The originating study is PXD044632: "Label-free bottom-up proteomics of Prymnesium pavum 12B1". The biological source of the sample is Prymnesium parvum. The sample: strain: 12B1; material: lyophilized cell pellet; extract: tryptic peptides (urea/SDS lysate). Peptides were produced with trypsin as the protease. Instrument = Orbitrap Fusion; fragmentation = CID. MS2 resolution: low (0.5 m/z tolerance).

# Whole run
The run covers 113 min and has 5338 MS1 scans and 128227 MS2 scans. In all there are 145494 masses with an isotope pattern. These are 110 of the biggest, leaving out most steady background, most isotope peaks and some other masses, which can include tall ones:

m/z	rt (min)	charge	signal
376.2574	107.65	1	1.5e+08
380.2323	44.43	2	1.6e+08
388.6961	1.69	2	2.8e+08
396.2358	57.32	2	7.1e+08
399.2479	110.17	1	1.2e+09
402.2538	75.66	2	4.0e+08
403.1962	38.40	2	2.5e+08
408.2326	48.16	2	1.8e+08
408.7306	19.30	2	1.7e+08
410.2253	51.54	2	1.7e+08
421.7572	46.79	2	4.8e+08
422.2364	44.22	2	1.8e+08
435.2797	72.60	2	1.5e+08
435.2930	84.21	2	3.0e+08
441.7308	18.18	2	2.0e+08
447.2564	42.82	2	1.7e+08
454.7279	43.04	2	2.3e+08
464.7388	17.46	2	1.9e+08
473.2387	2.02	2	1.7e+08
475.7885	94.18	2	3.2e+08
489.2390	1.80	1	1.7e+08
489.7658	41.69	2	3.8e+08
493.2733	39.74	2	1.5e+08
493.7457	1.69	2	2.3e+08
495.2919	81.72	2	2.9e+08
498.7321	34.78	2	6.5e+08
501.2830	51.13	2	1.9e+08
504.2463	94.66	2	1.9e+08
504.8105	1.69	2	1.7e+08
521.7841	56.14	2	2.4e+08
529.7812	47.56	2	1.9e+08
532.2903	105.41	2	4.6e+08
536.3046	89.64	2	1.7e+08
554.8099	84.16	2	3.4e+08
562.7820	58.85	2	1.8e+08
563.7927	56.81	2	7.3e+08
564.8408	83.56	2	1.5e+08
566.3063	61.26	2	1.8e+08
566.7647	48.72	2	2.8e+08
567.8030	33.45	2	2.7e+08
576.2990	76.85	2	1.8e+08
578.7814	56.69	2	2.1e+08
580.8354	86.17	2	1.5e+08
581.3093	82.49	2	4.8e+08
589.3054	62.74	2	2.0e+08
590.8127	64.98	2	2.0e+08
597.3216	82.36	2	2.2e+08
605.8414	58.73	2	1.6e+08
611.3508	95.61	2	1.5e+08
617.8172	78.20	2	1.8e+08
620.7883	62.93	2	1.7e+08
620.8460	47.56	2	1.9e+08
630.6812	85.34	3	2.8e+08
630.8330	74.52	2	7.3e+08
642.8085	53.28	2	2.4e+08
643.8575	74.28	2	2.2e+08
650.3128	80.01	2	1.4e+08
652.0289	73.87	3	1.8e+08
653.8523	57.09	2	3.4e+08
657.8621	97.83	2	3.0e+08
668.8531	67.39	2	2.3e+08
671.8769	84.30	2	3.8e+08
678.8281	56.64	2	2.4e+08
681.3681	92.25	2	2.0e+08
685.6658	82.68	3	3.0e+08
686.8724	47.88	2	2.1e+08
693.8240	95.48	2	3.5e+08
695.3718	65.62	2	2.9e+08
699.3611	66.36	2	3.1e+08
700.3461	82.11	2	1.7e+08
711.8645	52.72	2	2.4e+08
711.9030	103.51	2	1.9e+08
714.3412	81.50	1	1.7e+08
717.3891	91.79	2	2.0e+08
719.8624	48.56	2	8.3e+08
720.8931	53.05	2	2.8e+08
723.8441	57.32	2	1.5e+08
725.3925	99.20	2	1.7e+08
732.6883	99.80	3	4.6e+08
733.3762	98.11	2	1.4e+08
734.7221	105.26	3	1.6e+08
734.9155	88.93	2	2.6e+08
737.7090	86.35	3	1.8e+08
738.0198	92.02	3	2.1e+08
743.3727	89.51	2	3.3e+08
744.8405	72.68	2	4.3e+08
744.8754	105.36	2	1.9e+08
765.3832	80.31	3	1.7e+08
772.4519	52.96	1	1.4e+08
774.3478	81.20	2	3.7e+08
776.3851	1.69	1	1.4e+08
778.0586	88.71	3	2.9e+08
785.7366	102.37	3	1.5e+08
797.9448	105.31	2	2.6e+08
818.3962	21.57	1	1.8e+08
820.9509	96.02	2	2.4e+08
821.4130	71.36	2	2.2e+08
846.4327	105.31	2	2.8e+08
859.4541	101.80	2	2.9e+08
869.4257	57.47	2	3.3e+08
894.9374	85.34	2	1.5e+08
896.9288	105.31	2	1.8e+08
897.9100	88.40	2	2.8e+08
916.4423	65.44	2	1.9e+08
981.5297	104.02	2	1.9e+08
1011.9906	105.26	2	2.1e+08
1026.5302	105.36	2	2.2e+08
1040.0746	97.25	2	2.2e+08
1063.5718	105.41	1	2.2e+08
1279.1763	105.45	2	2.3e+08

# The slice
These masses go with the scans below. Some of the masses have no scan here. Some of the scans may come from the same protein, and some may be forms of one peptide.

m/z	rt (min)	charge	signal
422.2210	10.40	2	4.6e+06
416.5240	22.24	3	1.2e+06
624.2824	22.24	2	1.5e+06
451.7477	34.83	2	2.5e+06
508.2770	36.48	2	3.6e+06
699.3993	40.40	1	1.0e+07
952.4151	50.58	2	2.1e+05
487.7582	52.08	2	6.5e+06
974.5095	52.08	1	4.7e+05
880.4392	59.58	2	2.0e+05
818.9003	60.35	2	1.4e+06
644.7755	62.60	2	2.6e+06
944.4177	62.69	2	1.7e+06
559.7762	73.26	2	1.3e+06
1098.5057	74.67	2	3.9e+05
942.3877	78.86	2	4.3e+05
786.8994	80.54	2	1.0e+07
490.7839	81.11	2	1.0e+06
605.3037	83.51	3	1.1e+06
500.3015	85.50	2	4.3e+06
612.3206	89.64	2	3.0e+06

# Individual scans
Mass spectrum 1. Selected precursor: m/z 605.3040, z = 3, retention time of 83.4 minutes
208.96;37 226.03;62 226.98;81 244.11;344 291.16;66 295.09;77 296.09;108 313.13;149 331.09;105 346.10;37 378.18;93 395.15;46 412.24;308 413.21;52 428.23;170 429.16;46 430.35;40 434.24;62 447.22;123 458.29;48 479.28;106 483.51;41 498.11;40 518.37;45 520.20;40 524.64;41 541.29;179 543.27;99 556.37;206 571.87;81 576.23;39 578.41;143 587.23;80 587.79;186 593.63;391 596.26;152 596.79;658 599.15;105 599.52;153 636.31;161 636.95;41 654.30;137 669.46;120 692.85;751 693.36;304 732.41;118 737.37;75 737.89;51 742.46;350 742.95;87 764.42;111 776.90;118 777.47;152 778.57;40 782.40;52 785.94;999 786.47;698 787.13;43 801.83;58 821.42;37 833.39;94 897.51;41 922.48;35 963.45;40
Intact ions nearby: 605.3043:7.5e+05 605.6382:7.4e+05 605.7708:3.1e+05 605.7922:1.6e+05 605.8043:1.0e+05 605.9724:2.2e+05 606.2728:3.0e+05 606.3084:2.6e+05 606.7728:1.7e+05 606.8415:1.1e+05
Likeliest peptide: DQSVLENLHTTFGQPK
Assignment confidence: 0.99
Could also be: none found
Fragment annotation: {"785.94": "y14++ or b14++", "692.85": "y12++", "742.46": "y13++", "244.11": "y2+ or b2+", "412.24": "b4-H2O+ or y4-NH3+", "636.31": "y11++", "599.52": "precursor-H2O+++", "313.13": "b3-H2O+", "654.30": "b6-H2O+", "776.90": "b14-H2O++ or y14-H2O++", "331.09": "b3+", "543.27": "b5+", "226.98": "b2-NH3+ or y2-NH3+", "571.87": "y10++", "458.29": "y8++", "576.23": "y5+"}

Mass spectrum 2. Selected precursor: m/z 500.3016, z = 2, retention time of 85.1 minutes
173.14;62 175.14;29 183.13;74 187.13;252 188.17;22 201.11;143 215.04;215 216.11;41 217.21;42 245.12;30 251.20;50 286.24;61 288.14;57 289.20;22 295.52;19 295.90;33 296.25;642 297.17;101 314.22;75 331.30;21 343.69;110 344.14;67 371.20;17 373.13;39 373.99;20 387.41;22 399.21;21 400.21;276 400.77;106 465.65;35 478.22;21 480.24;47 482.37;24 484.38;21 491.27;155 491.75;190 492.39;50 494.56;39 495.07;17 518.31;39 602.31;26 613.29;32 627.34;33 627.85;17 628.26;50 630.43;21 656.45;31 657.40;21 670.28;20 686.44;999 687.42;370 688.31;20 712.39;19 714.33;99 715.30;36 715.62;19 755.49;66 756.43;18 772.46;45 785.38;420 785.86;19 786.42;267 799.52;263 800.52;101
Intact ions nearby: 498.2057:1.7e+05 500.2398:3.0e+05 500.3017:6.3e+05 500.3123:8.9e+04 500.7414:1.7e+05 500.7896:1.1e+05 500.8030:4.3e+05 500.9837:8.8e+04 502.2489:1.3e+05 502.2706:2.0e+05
Likeliest peptide: VTLPAMVLR
Assignment confidence: 0.99
Could also be: none found
Fragment annotation: {"686.44": "y6+", "296.25": "b3-H2O+", "687.42": "y6+ iso1", "400.21": "y7++", "799.52": "y7+", "491.27": "precursor-H2O++", "201.11": "b2+", "343.69": "y6++", "800.52": "y7+ iso1", "314.22": "b3+", "183.13": "b2-H2O+", "173.14": "a2+", "286.24": "a3+", "288.14": "y2+", "518.31": "y4+", "613.29": "b6+", "175.14": "y1+", "482.37": "b5+", "387.41": "y3+", "712.39": "b7+"}

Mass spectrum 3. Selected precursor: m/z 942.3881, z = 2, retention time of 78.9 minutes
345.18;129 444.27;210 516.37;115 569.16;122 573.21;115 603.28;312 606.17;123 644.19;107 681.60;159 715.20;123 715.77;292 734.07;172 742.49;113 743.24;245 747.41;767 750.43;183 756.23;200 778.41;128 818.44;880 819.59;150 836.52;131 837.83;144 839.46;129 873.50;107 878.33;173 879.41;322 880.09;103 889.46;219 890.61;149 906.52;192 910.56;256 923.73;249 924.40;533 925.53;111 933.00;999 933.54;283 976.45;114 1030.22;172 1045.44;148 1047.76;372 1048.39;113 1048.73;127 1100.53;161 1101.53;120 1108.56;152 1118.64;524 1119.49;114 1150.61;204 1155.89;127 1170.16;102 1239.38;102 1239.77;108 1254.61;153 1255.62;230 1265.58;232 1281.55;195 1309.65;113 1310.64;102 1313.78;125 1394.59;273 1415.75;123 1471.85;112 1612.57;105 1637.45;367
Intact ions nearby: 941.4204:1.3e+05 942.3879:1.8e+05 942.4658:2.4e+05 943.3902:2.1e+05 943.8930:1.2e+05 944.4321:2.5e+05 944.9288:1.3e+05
Likeliest peptide: VM(ox)GDAEDGDVEFAEMPR
Assignment confidence: 0.99
Could also be: none found
Fragment annotation: {"933.00": "precursor-H2O++", "879.41": "y7+", "603.28": "y5+", "1394.59": "y12+", "1265.58": "y11+", "1150.61": "y10+", "1281.55": "b12+", "750.43": "y6+", "878.33": "a9+", "1612.57": "b15+"}

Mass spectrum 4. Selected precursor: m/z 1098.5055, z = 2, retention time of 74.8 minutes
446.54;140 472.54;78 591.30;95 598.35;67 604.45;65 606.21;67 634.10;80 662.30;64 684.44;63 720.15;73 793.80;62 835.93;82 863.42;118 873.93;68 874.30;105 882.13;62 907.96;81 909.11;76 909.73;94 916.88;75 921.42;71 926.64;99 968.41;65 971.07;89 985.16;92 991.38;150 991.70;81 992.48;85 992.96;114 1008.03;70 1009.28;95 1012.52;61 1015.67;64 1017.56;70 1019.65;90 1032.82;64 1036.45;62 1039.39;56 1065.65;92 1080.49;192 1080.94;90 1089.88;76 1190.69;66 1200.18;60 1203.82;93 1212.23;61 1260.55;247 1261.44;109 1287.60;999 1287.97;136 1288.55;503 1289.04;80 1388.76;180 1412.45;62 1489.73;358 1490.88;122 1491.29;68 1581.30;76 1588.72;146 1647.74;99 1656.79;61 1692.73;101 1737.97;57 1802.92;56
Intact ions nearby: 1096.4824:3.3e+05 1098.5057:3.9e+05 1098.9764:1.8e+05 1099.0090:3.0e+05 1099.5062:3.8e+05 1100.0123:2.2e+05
Likeliest peptide: QATC(cam)FVTTPAQGAC(cam)VVEGGSR
Assignment confidence: 0.90
Could also be: none found
Fragment annotation: {"1287.60": "y13+", "1489.73": "y15+", "1388.76": "y14+", "991.38": "y10+", "1588.72": "y16+", "1490.88": "y15+ iso1", "863.42": "y8+", "591.30": "b5-NH3+", "909.73": "b8+", "1190.69": "y12+", "604.45": "y6+", "1802.92": "b17-H2O+"}

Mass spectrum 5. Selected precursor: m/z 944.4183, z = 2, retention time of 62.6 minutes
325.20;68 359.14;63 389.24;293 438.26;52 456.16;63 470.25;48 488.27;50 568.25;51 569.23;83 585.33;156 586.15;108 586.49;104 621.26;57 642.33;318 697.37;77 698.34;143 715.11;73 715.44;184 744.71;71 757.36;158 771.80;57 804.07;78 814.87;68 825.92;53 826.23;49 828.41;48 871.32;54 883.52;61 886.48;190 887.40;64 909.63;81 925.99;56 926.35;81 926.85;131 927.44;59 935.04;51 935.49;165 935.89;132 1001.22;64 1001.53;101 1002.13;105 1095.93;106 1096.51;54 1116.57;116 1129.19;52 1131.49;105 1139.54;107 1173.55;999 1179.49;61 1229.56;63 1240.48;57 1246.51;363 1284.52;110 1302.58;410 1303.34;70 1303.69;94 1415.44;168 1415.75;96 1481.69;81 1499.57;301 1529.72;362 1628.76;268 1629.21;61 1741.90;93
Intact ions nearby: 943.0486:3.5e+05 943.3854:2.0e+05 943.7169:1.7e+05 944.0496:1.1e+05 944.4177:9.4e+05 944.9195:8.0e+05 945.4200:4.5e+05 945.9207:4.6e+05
Likeliest peptide: MQVNLEGDDEDGPVNQK
Assignment confidence: 0.99
Could also be: none found
Fragment annotation: {"1173.55": "y11+", "1302.58": "y12+", "1246.51": "b11+", "1529.72": "y14+", "642.33": "y6+", "1499.57": "b14+", "389.24": "y3+", "1628.76": "y15+", "886.48": "y8+", "715.44": "b6+", "935.49": "precursor-H2O++", "757.36": "y7+", "585.33": "y5+", "698.34": "b6-NH3+", "1116.57": "y10+", "1284.52": "y12-H2O+", "1131.49": "b10+", "1001.53": "y9+", "1415.75": "y13+", "1741.90": "b16+", "569.23": "b5-NH3+", "1481.69": "b14-H2O+", "697.37": "b6-H2O+", "814.87": "y15++", "887.40": "b8+", "1229.56": "b11-NH3+", "456.16": "b4-NH3+", "359.14": "b3+", "488.27": "y4+", "470.25": "y4-H2O+"}

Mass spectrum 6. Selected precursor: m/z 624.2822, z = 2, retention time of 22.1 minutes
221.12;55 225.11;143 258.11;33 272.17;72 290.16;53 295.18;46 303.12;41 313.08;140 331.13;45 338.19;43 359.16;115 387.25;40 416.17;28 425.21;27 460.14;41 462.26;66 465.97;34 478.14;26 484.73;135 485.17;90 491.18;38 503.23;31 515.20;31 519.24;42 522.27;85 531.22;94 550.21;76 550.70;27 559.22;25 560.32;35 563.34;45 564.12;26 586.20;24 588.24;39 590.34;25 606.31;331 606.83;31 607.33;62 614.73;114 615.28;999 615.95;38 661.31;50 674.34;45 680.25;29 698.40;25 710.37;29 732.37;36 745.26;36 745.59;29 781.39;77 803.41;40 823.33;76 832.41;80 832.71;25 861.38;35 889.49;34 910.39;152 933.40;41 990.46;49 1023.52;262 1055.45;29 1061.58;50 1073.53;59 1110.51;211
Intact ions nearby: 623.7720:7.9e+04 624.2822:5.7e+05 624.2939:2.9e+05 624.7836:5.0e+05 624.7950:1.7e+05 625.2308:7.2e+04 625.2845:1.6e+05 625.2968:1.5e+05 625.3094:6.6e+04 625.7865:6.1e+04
Likeliest peptide: HSLSGSEYPDR
Assignment confidence: 0.99
Could also be: none found
Fragment annotation: {"615.28": "precursor-H2O++", "1023.52": "y9+", "1110.51": "y10+", "910.39": "y8+", "225.11": "b2+", "823.33": "y7+", "550.21": "y4+", "272.17": "y2-H2O+", "1073.53": "b10+", "290.16": "y2+", "661.31": "y5-H2O+", "338.19": "b3+", "387.25": "y3+", "861.38": "b8+", "1055.45": "b10-H2O+", "680.25": "b7-H2O+", "425.21": "b4+", "698.40": "b7+"}

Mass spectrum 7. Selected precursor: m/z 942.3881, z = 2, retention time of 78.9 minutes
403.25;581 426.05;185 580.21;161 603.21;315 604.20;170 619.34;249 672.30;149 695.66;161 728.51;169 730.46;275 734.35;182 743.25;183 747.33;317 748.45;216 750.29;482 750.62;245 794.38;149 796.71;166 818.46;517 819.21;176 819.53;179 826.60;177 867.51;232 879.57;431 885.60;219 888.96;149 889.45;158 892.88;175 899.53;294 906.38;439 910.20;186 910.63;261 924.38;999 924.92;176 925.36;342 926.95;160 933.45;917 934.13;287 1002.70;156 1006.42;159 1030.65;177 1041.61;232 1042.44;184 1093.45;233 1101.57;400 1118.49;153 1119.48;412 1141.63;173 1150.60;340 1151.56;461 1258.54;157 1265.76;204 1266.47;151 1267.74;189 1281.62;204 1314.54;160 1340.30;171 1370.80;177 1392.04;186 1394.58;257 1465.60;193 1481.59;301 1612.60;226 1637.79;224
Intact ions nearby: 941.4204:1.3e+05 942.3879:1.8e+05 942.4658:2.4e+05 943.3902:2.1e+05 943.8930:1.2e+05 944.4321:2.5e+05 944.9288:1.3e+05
Same precursor as scan 3 and at about the same time. Shared peaks include scan 3's b12+, b15+, y5+, y6+, y7+, y10+, y11+ and y12+.
Likeliest peptide: VM(ox)GDAEDGDVEFAEMPR
Assignment confidence: 0.99
Could also be: none found
Fragment annotation: {"933.45": "precursor-H2O++", "403.25": "y3+", "750.29": "y6+", "906.38": "b9+", "879.57": "y7+", "1150.60": "y10+", "603.21": "y5+", "1481.59": "b14+", "1394.58": "y12+", "619.34": "b6+", "1093.45": "y9+", "1612.60": "b15+", "1637.79": "y15+", "1265.76": "y11+", "1281.62": "b12+", "1465.60": "y13+", "734.35": "b7+", "892.88": "y16++"}

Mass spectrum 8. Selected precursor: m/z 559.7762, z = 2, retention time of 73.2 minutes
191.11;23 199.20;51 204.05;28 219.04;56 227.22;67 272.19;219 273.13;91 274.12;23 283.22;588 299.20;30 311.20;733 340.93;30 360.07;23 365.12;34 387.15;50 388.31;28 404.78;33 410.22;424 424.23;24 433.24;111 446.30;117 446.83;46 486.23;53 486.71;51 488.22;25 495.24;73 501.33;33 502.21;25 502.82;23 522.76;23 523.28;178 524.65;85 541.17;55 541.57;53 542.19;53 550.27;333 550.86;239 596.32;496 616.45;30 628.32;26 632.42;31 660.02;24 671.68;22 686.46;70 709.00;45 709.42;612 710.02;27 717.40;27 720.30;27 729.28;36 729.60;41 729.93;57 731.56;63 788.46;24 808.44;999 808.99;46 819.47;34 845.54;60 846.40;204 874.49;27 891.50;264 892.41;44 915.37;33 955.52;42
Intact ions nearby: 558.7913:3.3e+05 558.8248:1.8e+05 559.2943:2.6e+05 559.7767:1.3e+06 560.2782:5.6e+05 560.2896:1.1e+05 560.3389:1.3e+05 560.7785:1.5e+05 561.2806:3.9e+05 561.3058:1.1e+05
Likeliest peptide: YFVLYNDGK
Assignment confidence: 0.99
Could also be: none found
Fragment annotation: {"808.44": "y7+", "311.20": "b2+", "709.42": "y6+", "283.22": "a2+", "596.32": "y5+", "410.22": "b3+", "550.86": "precursor-H2O++", "523.28": "b4+", "433.24": "y4+", "686.46": "b5+", "915.37": "b7+", "404.78": "y7++"}

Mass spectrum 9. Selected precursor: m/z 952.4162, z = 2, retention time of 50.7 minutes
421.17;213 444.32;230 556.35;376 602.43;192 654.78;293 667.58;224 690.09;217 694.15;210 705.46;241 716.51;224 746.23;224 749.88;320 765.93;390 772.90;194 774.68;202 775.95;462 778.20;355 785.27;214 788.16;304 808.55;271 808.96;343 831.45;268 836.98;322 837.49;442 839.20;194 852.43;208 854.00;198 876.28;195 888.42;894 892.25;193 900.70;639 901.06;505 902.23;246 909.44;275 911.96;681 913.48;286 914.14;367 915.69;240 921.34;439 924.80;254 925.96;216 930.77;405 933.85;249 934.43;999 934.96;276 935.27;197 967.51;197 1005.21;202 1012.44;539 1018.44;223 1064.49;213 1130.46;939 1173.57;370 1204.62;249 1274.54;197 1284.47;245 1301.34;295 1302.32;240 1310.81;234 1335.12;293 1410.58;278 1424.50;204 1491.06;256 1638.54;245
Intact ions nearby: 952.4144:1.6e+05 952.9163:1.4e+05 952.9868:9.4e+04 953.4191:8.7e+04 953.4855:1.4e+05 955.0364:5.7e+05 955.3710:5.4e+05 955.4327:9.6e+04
Likeliest peptide: M(ox)QVNLEGDDEDGPVNQK
Assignment confidence: 0.90
Could also be: none found
Fragment annotation: {"1130.46": "b10-NH3+", "1173.57": "y11+", "788.16": "b7+", "1284.47": "y12-H2O+", "1018.44": "b9+", "602.43": "b5+"}

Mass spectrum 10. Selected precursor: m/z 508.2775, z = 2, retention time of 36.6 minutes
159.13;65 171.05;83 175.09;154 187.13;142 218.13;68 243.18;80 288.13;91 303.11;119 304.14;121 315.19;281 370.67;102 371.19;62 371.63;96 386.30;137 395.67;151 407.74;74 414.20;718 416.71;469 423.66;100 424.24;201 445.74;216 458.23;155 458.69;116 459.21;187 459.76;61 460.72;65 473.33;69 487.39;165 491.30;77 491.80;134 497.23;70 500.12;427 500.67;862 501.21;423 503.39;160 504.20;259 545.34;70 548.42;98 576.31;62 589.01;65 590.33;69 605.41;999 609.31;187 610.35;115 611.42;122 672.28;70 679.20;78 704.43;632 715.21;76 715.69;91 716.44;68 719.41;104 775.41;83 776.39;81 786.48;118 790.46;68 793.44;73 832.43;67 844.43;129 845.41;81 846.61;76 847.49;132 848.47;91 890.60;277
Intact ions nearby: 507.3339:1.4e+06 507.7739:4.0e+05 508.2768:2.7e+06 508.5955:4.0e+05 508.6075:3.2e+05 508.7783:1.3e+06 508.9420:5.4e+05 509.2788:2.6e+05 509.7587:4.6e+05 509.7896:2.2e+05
Likeliest peptide: LGSEAAALQR
Assignment confidence: 0.65
Could also be: something unlisted - 0.35
Fragment annotation: {"500.12": "precursor-NH3++", "315.19": "y6++", "487.39": "y4+", "458.23": "b5+", "175.09": "y1+", "303.11": "y2+", "171.05": "b2+"}

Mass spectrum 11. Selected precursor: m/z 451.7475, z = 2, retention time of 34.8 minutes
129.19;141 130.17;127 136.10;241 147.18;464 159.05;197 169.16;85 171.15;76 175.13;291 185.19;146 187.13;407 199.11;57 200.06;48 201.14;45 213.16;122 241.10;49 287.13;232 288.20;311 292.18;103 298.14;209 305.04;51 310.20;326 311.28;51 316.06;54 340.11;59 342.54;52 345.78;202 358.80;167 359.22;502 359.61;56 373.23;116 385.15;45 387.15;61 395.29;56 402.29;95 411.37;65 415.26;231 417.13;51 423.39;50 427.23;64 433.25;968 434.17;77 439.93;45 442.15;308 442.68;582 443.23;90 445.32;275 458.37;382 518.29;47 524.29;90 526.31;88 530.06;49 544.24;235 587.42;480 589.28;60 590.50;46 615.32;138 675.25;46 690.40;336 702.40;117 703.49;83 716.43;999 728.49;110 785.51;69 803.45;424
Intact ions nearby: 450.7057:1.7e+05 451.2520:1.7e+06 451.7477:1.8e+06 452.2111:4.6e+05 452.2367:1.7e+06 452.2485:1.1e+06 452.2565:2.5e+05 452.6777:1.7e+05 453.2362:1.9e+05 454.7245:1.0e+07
Likeliest peptide: VSEEVAIR
Assignment confidence: 0.99
Could also be: none found
Fragment annotation: {"716.43": "y6+", "442.68": "precursor-H2O++", "359.22": "y3+", "587.42": "y5+", "803.45": "y7+", "187.13": "b2+", "458.37": "y4+", "288.20": "y2+ or a3+", "175.13": "y1+", "445.32": "b4+", "544.24": "b5+", "298.14": "b3-H2O+", "159.05": "a2+", "358.80": "y6++", "615.32": "b6+", "728.49": "b7+", "402.29": "y7++", "526.31": "b5-H2O+", "169.16": "b2-H2O+", "785.51": "y7-H2O+", "427.23": "b4-H2O+", "316.06": "b3+"}

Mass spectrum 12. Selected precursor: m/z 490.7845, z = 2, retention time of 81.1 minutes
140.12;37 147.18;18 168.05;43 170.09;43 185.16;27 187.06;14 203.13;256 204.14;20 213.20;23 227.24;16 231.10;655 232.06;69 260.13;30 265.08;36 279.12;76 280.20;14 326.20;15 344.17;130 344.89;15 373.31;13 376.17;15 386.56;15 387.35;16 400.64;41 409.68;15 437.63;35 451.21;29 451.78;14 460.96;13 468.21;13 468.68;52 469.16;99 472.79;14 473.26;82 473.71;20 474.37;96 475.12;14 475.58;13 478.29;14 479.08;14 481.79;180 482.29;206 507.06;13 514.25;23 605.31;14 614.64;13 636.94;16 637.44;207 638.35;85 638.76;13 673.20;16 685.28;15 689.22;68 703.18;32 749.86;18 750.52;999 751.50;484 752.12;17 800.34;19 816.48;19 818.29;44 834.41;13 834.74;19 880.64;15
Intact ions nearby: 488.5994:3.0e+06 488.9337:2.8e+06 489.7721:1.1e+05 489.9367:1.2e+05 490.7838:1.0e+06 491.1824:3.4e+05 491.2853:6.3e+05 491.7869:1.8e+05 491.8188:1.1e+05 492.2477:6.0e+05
Likeliest peptide: TELYTLLK
Assignment confidence: 0.99
Could also be: none found
Fragment annotation: {"750.52": "y6+", "231.10": "b2+", "751.50": "y6+ iso1", "203.13": "a2+", "637.44": "y5+", "481.79": "precursor-H2O++", "344.17": "b3+", "474.37": "y4+", "638.35": "y5+ iso1", "260.13": "y2+", "213.20": "b2-H2O+"}

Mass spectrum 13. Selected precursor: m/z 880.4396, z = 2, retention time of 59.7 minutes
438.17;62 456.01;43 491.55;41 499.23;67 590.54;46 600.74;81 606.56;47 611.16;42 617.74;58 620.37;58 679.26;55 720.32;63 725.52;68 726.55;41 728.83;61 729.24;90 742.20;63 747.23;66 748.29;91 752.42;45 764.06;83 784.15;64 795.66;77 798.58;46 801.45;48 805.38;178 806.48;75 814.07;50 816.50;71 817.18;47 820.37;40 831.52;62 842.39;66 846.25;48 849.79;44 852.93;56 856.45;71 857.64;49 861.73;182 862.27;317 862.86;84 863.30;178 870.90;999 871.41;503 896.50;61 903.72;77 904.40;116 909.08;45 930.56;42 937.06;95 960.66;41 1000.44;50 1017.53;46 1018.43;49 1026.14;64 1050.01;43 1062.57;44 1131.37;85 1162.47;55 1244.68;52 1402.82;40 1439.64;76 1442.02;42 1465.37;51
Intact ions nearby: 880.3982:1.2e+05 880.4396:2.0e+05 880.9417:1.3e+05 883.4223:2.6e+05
Likeliest peptide: ELEGSQVIVGGTQTEGR
Assignment confidence: 0.90
Could also be: none found
Fragment annotation: {"871.41": "precursor-H2O++", "805.38": "y8+", "904.40": "y9+", "748.29": "y7+", "806.48": "y8+ iso1", "856.45": "b8+", "1244.68": "y12+", "1000.44": "y10-NH3+", "857.64": "b8+ iso1", "1017.53": "y10+"}

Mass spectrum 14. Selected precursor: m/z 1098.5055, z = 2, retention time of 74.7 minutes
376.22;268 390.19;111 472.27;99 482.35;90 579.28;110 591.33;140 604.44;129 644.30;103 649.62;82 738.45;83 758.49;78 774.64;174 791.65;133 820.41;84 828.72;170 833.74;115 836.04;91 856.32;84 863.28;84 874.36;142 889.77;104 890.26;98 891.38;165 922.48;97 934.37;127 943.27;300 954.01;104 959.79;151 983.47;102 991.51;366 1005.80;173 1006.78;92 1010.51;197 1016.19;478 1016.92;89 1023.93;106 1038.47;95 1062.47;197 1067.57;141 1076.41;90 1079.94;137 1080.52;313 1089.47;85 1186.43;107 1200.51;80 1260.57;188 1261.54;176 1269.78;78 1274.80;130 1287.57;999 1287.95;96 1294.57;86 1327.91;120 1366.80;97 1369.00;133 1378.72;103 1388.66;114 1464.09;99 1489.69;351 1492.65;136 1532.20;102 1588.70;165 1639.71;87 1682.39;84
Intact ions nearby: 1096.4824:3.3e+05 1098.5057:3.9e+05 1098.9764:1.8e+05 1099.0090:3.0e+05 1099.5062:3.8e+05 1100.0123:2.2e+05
The same precursor as scan 4 and at about the same time. Recurring here: that scan's y6+, y8+, y10+, y13+, y14+, y15+ and y16+.
Likeliest peptide: QATC(cam)FVTTPAQGAC(cam)VVEGGSR
Assignment confidence: 0.99
Could also be: none found
Fragment annotation: {"1287.57": "y13+", "991.51": "y10+", "1489.69": "y15+", "376.22": "y4+", "1588.70": "y16+", "891.38": "b8-H2O+", "604.44": "y6+", "934.37": "y9+", "1388.66": "y14+", "644.30": "y13++", "1089.47": "precursor-H2O++", "863.28": "y8+", "1269.78": "y13-H2O+"}

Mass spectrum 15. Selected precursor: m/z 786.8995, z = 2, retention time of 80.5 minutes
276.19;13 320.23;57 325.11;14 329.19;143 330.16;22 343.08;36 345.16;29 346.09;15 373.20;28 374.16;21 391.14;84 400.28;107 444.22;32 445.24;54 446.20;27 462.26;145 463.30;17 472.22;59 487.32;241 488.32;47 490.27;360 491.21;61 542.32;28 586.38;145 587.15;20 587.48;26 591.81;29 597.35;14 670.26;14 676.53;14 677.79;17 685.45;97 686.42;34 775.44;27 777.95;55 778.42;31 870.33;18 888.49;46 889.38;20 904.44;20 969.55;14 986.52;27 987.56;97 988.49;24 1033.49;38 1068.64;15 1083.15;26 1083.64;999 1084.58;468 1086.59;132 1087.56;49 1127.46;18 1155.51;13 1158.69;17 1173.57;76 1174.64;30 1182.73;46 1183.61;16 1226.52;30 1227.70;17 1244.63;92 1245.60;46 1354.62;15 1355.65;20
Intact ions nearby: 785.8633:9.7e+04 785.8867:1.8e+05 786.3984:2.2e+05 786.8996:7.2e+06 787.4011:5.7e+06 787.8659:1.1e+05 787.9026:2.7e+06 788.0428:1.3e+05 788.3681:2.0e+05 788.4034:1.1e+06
Likeliest peptide: AFGDVPSDVVVSAPGR
Assignment confidence: 0.99
Could also be: none found
Fragment annotation: {"1083.64": "y11+", "1084.58": "y11+ iso1", "490.27": "b5+", "487.32": "y5+", "462.26": "a5+", "586.38": "y6+", "329.19": "y3+", "1086.59": "b11+", "400.28": "y4+", "685.45": "y7+", "987.56": "b10+", "1244.63": "b13+", "391.14": "b4+", "1173.57": "b12+", "491.21": "b5+ iso1", "472.22": "b5-H2O+", "777.95": "precursor-H2O++", "1087.56": "b11+ iso1", "488.32": "y5+ iso1", "1245.60": "b13+ iso1", "1182.73": "y12+", "888.49": "b9+", "686.42": "y7+ iso1", "1174.64": "b12+ iso1", "591.81": "y12++", "373.20": "b4-H2O+", "542.32": "y11++", "986.52": "y10+", "988.49": "b10+ iso1", "889.38": "b9+ iso1", "1183.61": "y12+ iso1", "276.19": "b3+"}

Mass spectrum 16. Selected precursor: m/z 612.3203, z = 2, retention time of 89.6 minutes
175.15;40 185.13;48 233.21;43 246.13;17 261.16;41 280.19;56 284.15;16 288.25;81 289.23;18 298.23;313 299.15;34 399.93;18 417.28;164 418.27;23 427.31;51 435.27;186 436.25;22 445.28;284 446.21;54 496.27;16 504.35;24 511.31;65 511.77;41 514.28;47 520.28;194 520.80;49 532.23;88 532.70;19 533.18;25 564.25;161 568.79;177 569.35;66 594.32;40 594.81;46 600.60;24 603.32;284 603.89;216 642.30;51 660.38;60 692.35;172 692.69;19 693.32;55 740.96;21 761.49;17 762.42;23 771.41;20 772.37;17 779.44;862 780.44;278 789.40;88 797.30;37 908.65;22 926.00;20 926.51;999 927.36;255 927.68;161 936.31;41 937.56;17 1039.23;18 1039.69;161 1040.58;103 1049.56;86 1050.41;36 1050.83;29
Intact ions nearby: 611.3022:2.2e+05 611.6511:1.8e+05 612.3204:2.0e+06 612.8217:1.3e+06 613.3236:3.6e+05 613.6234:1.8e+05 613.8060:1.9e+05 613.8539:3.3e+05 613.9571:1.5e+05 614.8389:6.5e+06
Likeliest peptide: SPIFSQEFLR
Assignment confidence: 0.99
Could also be: none found
Fragment annotation: {"926.51": "y7+", "779.44": "y6+", "298.23": "b3+", "603.32": "precursor-H2O++", "445.28": "b4+", "780.44": "y6+ iso1", "927.36": "y7+ iso1", "520.28": "y8++", "435.27": "y3+", "568.79": "y9++", "692.35": "y5+", "417.28": "a4+ or y3-H2O+", "1039.69": "y8+", "564.25": "y4+", "1040.58": "y8+ iso1", "532.23": "b5+", "789.40": "b7+", "1049.56": "b9+", "288.25": "y2+", "660.38": "b6+", "280.19": "b3-H2O+", "446.21": "b4+ iso1", "642.30": "b6-H2O+", "427.31": "b4-H2O+", "185.13": "b2+", "514.28": "b5-H2O+", "175.15": "y1+", "1050.41": "b9+ iso1", "504.35": "a5+", "762.42": "y6-NH3+", "436.25": "y3+ iso1", "771.41": "b7-H2O+"}

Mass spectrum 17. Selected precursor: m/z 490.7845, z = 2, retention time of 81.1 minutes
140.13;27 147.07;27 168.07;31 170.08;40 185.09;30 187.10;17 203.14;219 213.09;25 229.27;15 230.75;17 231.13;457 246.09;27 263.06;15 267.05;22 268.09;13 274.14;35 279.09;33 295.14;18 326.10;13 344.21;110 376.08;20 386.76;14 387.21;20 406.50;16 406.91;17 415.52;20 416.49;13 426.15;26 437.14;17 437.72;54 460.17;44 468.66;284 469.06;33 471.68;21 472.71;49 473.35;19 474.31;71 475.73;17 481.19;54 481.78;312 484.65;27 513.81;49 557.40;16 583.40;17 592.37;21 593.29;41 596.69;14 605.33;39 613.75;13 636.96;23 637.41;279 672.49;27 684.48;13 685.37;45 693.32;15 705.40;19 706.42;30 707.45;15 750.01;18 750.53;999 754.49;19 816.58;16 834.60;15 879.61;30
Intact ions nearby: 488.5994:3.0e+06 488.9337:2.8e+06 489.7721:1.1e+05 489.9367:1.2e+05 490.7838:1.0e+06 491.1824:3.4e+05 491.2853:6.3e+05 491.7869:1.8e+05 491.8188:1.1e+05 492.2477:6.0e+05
Same precursor as scan 12 and at about the same time. Recurring here: that scan's b2+, b3+, y4+, y5+ and y6+.
Likeliest peptide: TELYTLLK
Assignment confidence: 0.99
Could also be: none found
Fragment annotation: {"750.53": "y6+", "231.13": "b2+", "481.78": "precursor-H2O++", "637.41": "y5+", "203.14": "a2+", "344.21": "b3+", "474.31": "y4+", "879.61": "y7+", "147.07": "y1+", "213.09": "b2-H2O+"}

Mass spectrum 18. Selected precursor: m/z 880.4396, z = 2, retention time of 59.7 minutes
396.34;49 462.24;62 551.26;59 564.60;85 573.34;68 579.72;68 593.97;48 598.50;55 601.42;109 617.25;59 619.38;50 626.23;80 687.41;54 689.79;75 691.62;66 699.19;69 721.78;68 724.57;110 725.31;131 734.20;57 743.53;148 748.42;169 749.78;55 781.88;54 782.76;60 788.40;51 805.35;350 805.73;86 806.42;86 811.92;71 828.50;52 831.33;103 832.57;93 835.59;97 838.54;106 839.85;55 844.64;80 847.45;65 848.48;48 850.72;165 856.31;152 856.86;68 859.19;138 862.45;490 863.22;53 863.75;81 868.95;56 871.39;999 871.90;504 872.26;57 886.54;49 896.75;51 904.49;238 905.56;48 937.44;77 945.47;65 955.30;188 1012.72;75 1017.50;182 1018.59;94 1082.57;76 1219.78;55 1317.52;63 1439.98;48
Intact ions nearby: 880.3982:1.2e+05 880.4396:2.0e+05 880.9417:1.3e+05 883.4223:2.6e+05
The same precursor as scan 13 and at about the same time. Recurring here: scan 13's b8+, y7+, y8+, y9+ and y10+.
Likeliest peptide: ELEGSQVIVGGTQTEGR
Assignment confidence: 0.90
Could also be: none found
Fragment annotation: {"871.39": "precursor-H2O++", "805.35": "y8+", "904.49": "y9+", "955.30": "b9+", "1017.50": "y10+", "748.42": "y7+", "856.31": "b8+", "743.53": "b7+", "725.31": "b7-H2O+", "838.54": "b8-H2O+", "1018.59": "y10+ iso1", "626.23": "b6-H2O+", "937.44": "b9-H2O+", "1012.72": "b10+", "573.34": "y5-NH3+", "462.24": "y4+", "828.50": "a8+", "788.40": "y8-NH3+", "886.54": "y9-H2O+", "905.56": "y9+ iso1"}

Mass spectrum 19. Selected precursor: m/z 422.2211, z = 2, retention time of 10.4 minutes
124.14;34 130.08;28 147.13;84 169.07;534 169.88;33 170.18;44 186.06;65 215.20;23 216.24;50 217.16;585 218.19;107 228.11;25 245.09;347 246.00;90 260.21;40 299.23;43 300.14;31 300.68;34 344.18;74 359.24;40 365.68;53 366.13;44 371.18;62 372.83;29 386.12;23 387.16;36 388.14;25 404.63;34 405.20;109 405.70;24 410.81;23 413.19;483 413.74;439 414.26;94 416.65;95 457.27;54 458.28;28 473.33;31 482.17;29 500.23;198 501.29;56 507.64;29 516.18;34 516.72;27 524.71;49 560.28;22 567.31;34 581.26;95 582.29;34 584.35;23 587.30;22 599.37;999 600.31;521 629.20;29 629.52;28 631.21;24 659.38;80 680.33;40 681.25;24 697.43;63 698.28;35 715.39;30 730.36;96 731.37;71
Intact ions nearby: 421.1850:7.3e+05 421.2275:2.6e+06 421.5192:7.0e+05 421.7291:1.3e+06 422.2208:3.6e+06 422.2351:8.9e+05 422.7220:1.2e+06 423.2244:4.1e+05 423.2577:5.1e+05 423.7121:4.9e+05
Likeliest peptide: LMVESHK
Assignment confidence: 0.90
Could also be: none found
Fragment annotation: {"599.37": "y5+", "217.16": "a2+", "600.31": "y5+ iso1", "413.19": "precursor-H2O++", "245.09": "b2+", "500.23": "y4+", "730.36": "y6+", "581.26": "y5-H2O+", "147.13": "y1+", "344.18": "b3+", "697.43": "b6+", "371.18": "y3+", "501.29": "y4+ iso1", "698.28": "b6+ iso1", "473.33": "b4+", "130.08": "y1-NH3+", "560.28": "b5+"}

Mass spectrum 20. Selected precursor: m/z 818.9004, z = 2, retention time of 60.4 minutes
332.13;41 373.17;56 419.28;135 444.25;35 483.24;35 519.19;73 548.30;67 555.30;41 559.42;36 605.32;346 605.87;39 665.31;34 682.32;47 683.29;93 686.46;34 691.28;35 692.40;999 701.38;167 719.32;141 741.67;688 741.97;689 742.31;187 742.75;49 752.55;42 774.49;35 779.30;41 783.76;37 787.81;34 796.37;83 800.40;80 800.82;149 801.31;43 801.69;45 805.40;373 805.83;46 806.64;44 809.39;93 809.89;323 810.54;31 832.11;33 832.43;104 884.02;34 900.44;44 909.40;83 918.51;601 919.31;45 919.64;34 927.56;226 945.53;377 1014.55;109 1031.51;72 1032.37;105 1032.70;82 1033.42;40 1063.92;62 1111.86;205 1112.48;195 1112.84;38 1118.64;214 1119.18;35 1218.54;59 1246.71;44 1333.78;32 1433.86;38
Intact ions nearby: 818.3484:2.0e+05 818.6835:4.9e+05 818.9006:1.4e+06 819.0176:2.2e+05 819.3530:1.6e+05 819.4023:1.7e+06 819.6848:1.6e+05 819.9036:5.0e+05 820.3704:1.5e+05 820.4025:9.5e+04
Likeliest peptide: DSTSQSILISGESGAGK
Assignment confidence: 0.99
Could also be: none found
Fragment annotation: {"692.40": "y8+", "918.51": "y10+", "945.53": "b9+", "805.40": "y9+", "605.32": "y7+", "809.89": "precursor-H2O++", "927.56": "b9-H2O+", "1118.64": "y12+", "701.38": "b7-H2O+", "719.32": "b7+", "419.28": "y5+", "1014.55": "b10-H2O+ or y11-NH3+", "832.43": "b8+", "1032.70": "b10+", "519.19": "b5+", "1031.51": "y11+", "548.30": "y6+", "1218.54": "b12+", "373.17": "b4-H2O+", "919.31": "y10+ iso1", "900.44": "y10-H2O+", "1246.71": "y13+", "332.13": "y4+", "691.28": "a7+", "1333.78": "y14+"}

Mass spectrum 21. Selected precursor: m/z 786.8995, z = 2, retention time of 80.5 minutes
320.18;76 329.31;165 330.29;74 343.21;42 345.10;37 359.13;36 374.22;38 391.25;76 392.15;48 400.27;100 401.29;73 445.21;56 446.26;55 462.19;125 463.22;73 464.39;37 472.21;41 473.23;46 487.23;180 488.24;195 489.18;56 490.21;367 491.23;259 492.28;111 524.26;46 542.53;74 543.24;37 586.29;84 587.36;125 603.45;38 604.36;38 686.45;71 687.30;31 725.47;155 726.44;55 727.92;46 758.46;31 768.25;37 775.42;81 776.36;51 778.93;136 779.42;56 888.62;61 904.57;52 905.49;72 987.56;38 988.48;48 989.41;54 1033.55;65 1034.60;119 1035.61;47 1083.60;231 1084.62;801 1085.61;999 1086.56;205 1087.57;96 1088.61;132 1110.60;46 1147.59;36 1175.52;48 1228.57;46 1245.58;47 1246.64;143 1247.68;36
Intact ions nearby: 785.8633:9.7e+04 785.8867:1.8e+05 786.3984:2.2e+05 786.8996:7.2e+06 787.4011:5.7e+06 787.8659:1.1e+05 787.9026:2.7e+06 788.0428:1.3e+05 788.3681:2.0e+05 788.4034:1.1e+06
Same precursor as scan 15 and at about the same time. Recurring here: that scan's b4+, b5+, b10+, y3+, y4+, y5+, y6+ and y11+.
Likeliest peptide: AFGDVPSDVVVSAPGR
Assignment confidence: 0.99
Could also be: none found
Fragment annotation: {"490.21": "b5+", "1083.60": "y11+", "487.23": "y5+", "329.31": "y3+", "462.19": "a5+", "587.36": "b6+", "400.27": "y4+", "586.29": "y6+", "391.25": "b4+", "472.21": "b5-H2O+", "987.56": "b10+"}

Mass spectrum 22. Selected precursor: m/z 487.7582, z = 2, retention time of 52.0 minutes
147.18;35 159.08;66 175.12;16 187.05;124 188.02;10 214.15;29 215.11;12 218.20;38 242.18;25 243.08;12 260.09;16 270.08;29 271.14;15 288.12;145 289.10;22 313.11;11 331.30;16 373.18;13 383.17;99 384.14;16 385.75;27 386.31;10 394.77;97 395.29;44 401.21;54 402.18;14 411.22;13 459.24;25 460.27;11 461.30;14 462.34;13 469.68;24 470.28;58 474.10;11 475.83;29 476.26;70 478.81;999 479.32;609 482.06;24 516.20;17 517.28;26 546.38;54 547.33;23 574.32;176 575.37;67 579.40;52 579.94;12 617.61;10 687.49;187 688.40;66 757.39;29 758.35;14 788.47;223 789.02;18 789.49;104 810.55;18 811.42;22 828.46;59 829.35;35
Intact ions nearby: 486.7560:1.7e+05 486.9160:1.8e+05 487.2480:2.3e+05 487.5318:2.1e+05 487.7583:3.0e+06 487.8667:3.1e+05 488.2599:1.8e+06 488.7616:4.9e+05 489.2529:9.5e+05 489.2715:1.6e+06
Likeliest peptide: DATLDQLAK
Assignment confidence: 0.99
Could also be: none found
Fragment annotation: {"478.81": "precursor-H2O++", "788.47": "y7+", "687.49": "y6+", "574.32": "y5+", "288.12": "b3+", "187.05": "b2+", "383.17": "b4-H2O+", "394.77": "y7++", "575.37": "y5+ iso1", "159.08": "a2+", "688.40": "y6+ iso1", "828.46": "b8+", "401.21": "b4+", "218.20": "y2+", "147.18": "y1+", "829.35": "b8+ iso1", "757.39": "b7+", "270.08": "b3-H2O+", "459.24": "y4+", "811.42": "b8-NH3+", "384.14": "b4-H2O+ iso1", "402.18": "b4+ iso1", "758.35": "b7+ iso1"}

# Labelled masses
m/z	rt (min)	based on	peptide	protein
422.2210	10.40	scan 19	LMVESHK	Galactokinase (A0AB34JGH7)
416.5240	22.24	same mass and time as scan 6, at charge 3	HSLSGSEYPDR	Galactokinase (A0AB34JGH7)
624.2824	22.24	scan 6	HSLSGSEYPDR	Galactokinase (A0AB34JGH7)
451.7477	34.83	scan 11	VSEEVAIR	Uncharacterized protein (A0AB34IAK7)
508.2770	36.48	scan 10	LGSEAAALQR (uncertain)	-
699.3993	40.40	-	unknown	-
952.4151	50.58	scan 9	M(ox)QVNLEGDDEDGPVNQK	Uncharacterized protein (A0AB34IAK7)
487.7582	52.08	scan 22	DATLDQLAK	Galactokinase (A0AB34JGH7)
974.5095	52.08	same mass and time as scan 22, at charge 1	DATLDQLAK	Galactokinase (A0AB34JGH7)
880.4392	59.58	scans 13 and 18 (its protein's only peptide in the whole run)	ELEGSQVIVGGTQTEGR	Uncharacterized protein (A0AB34ICE2) (rests on one peptide)
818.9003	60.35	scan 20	DSTSQSILISGESGAGK	Uncharacterized protein (A0AB34IAK7)
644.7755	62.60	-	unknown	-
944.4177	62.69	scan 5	MQVNLEGDDEDGPVNQK	Uncharacterized protein (A0AB34IAK7)
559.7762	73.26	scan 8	YFVLYNDGK	Uncharacterized protein (A0AB34IAK7)
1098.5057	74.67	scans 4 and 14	QATC(cam)FVTTPAQGAC(cam)VVEGGSR	Galactokinase (A0AB34JGH7)
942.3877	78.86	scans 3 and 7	VM(ox)GDAEDGDVEFAEMPR	Uncharacterized protein (A0AB34IAK7)
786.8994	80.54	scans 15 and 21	AFGDVPSDVVVSAPGR	Galactokinase (A0AB34JGH7)
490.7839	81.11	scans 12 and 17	TELYTLLK	Uncharacterized protein (A0AB34IAK7)
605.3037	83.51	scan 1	DQSVLENLHTTFGQPK	Uncharacterized protein (A0AB34IAK7)
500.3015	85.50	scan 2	VTLPAMVLR	Galactokinase (A0AB34JGH7)
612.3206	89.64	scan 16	SPIFSQEFLR	Uncharacterized protein (A0AB34IAK7)

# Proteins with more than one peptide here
- Scans 1, 3, 5, 7, 8, 9, 11, 12, 16, 17 and 20: 8 peptides of Uncharacterized protein (AB1Y20_016686, A0AB34IAK7). These scans cover residues 110-126, 148-155, 283-290, 479-494, 864-880, 1006-1022, 1053-1061 and 1157-1166 of its 1539 residues.
- Scans 2, 4, 6, 14, 15, 19, 21 and 22: 6 peptides of Galactokinase (AB1Y20_021964, A0AB34JGH7). These scans cover residues 14-29, 218-228, 252-269, 299-305 and 373-393 of its 432 residues.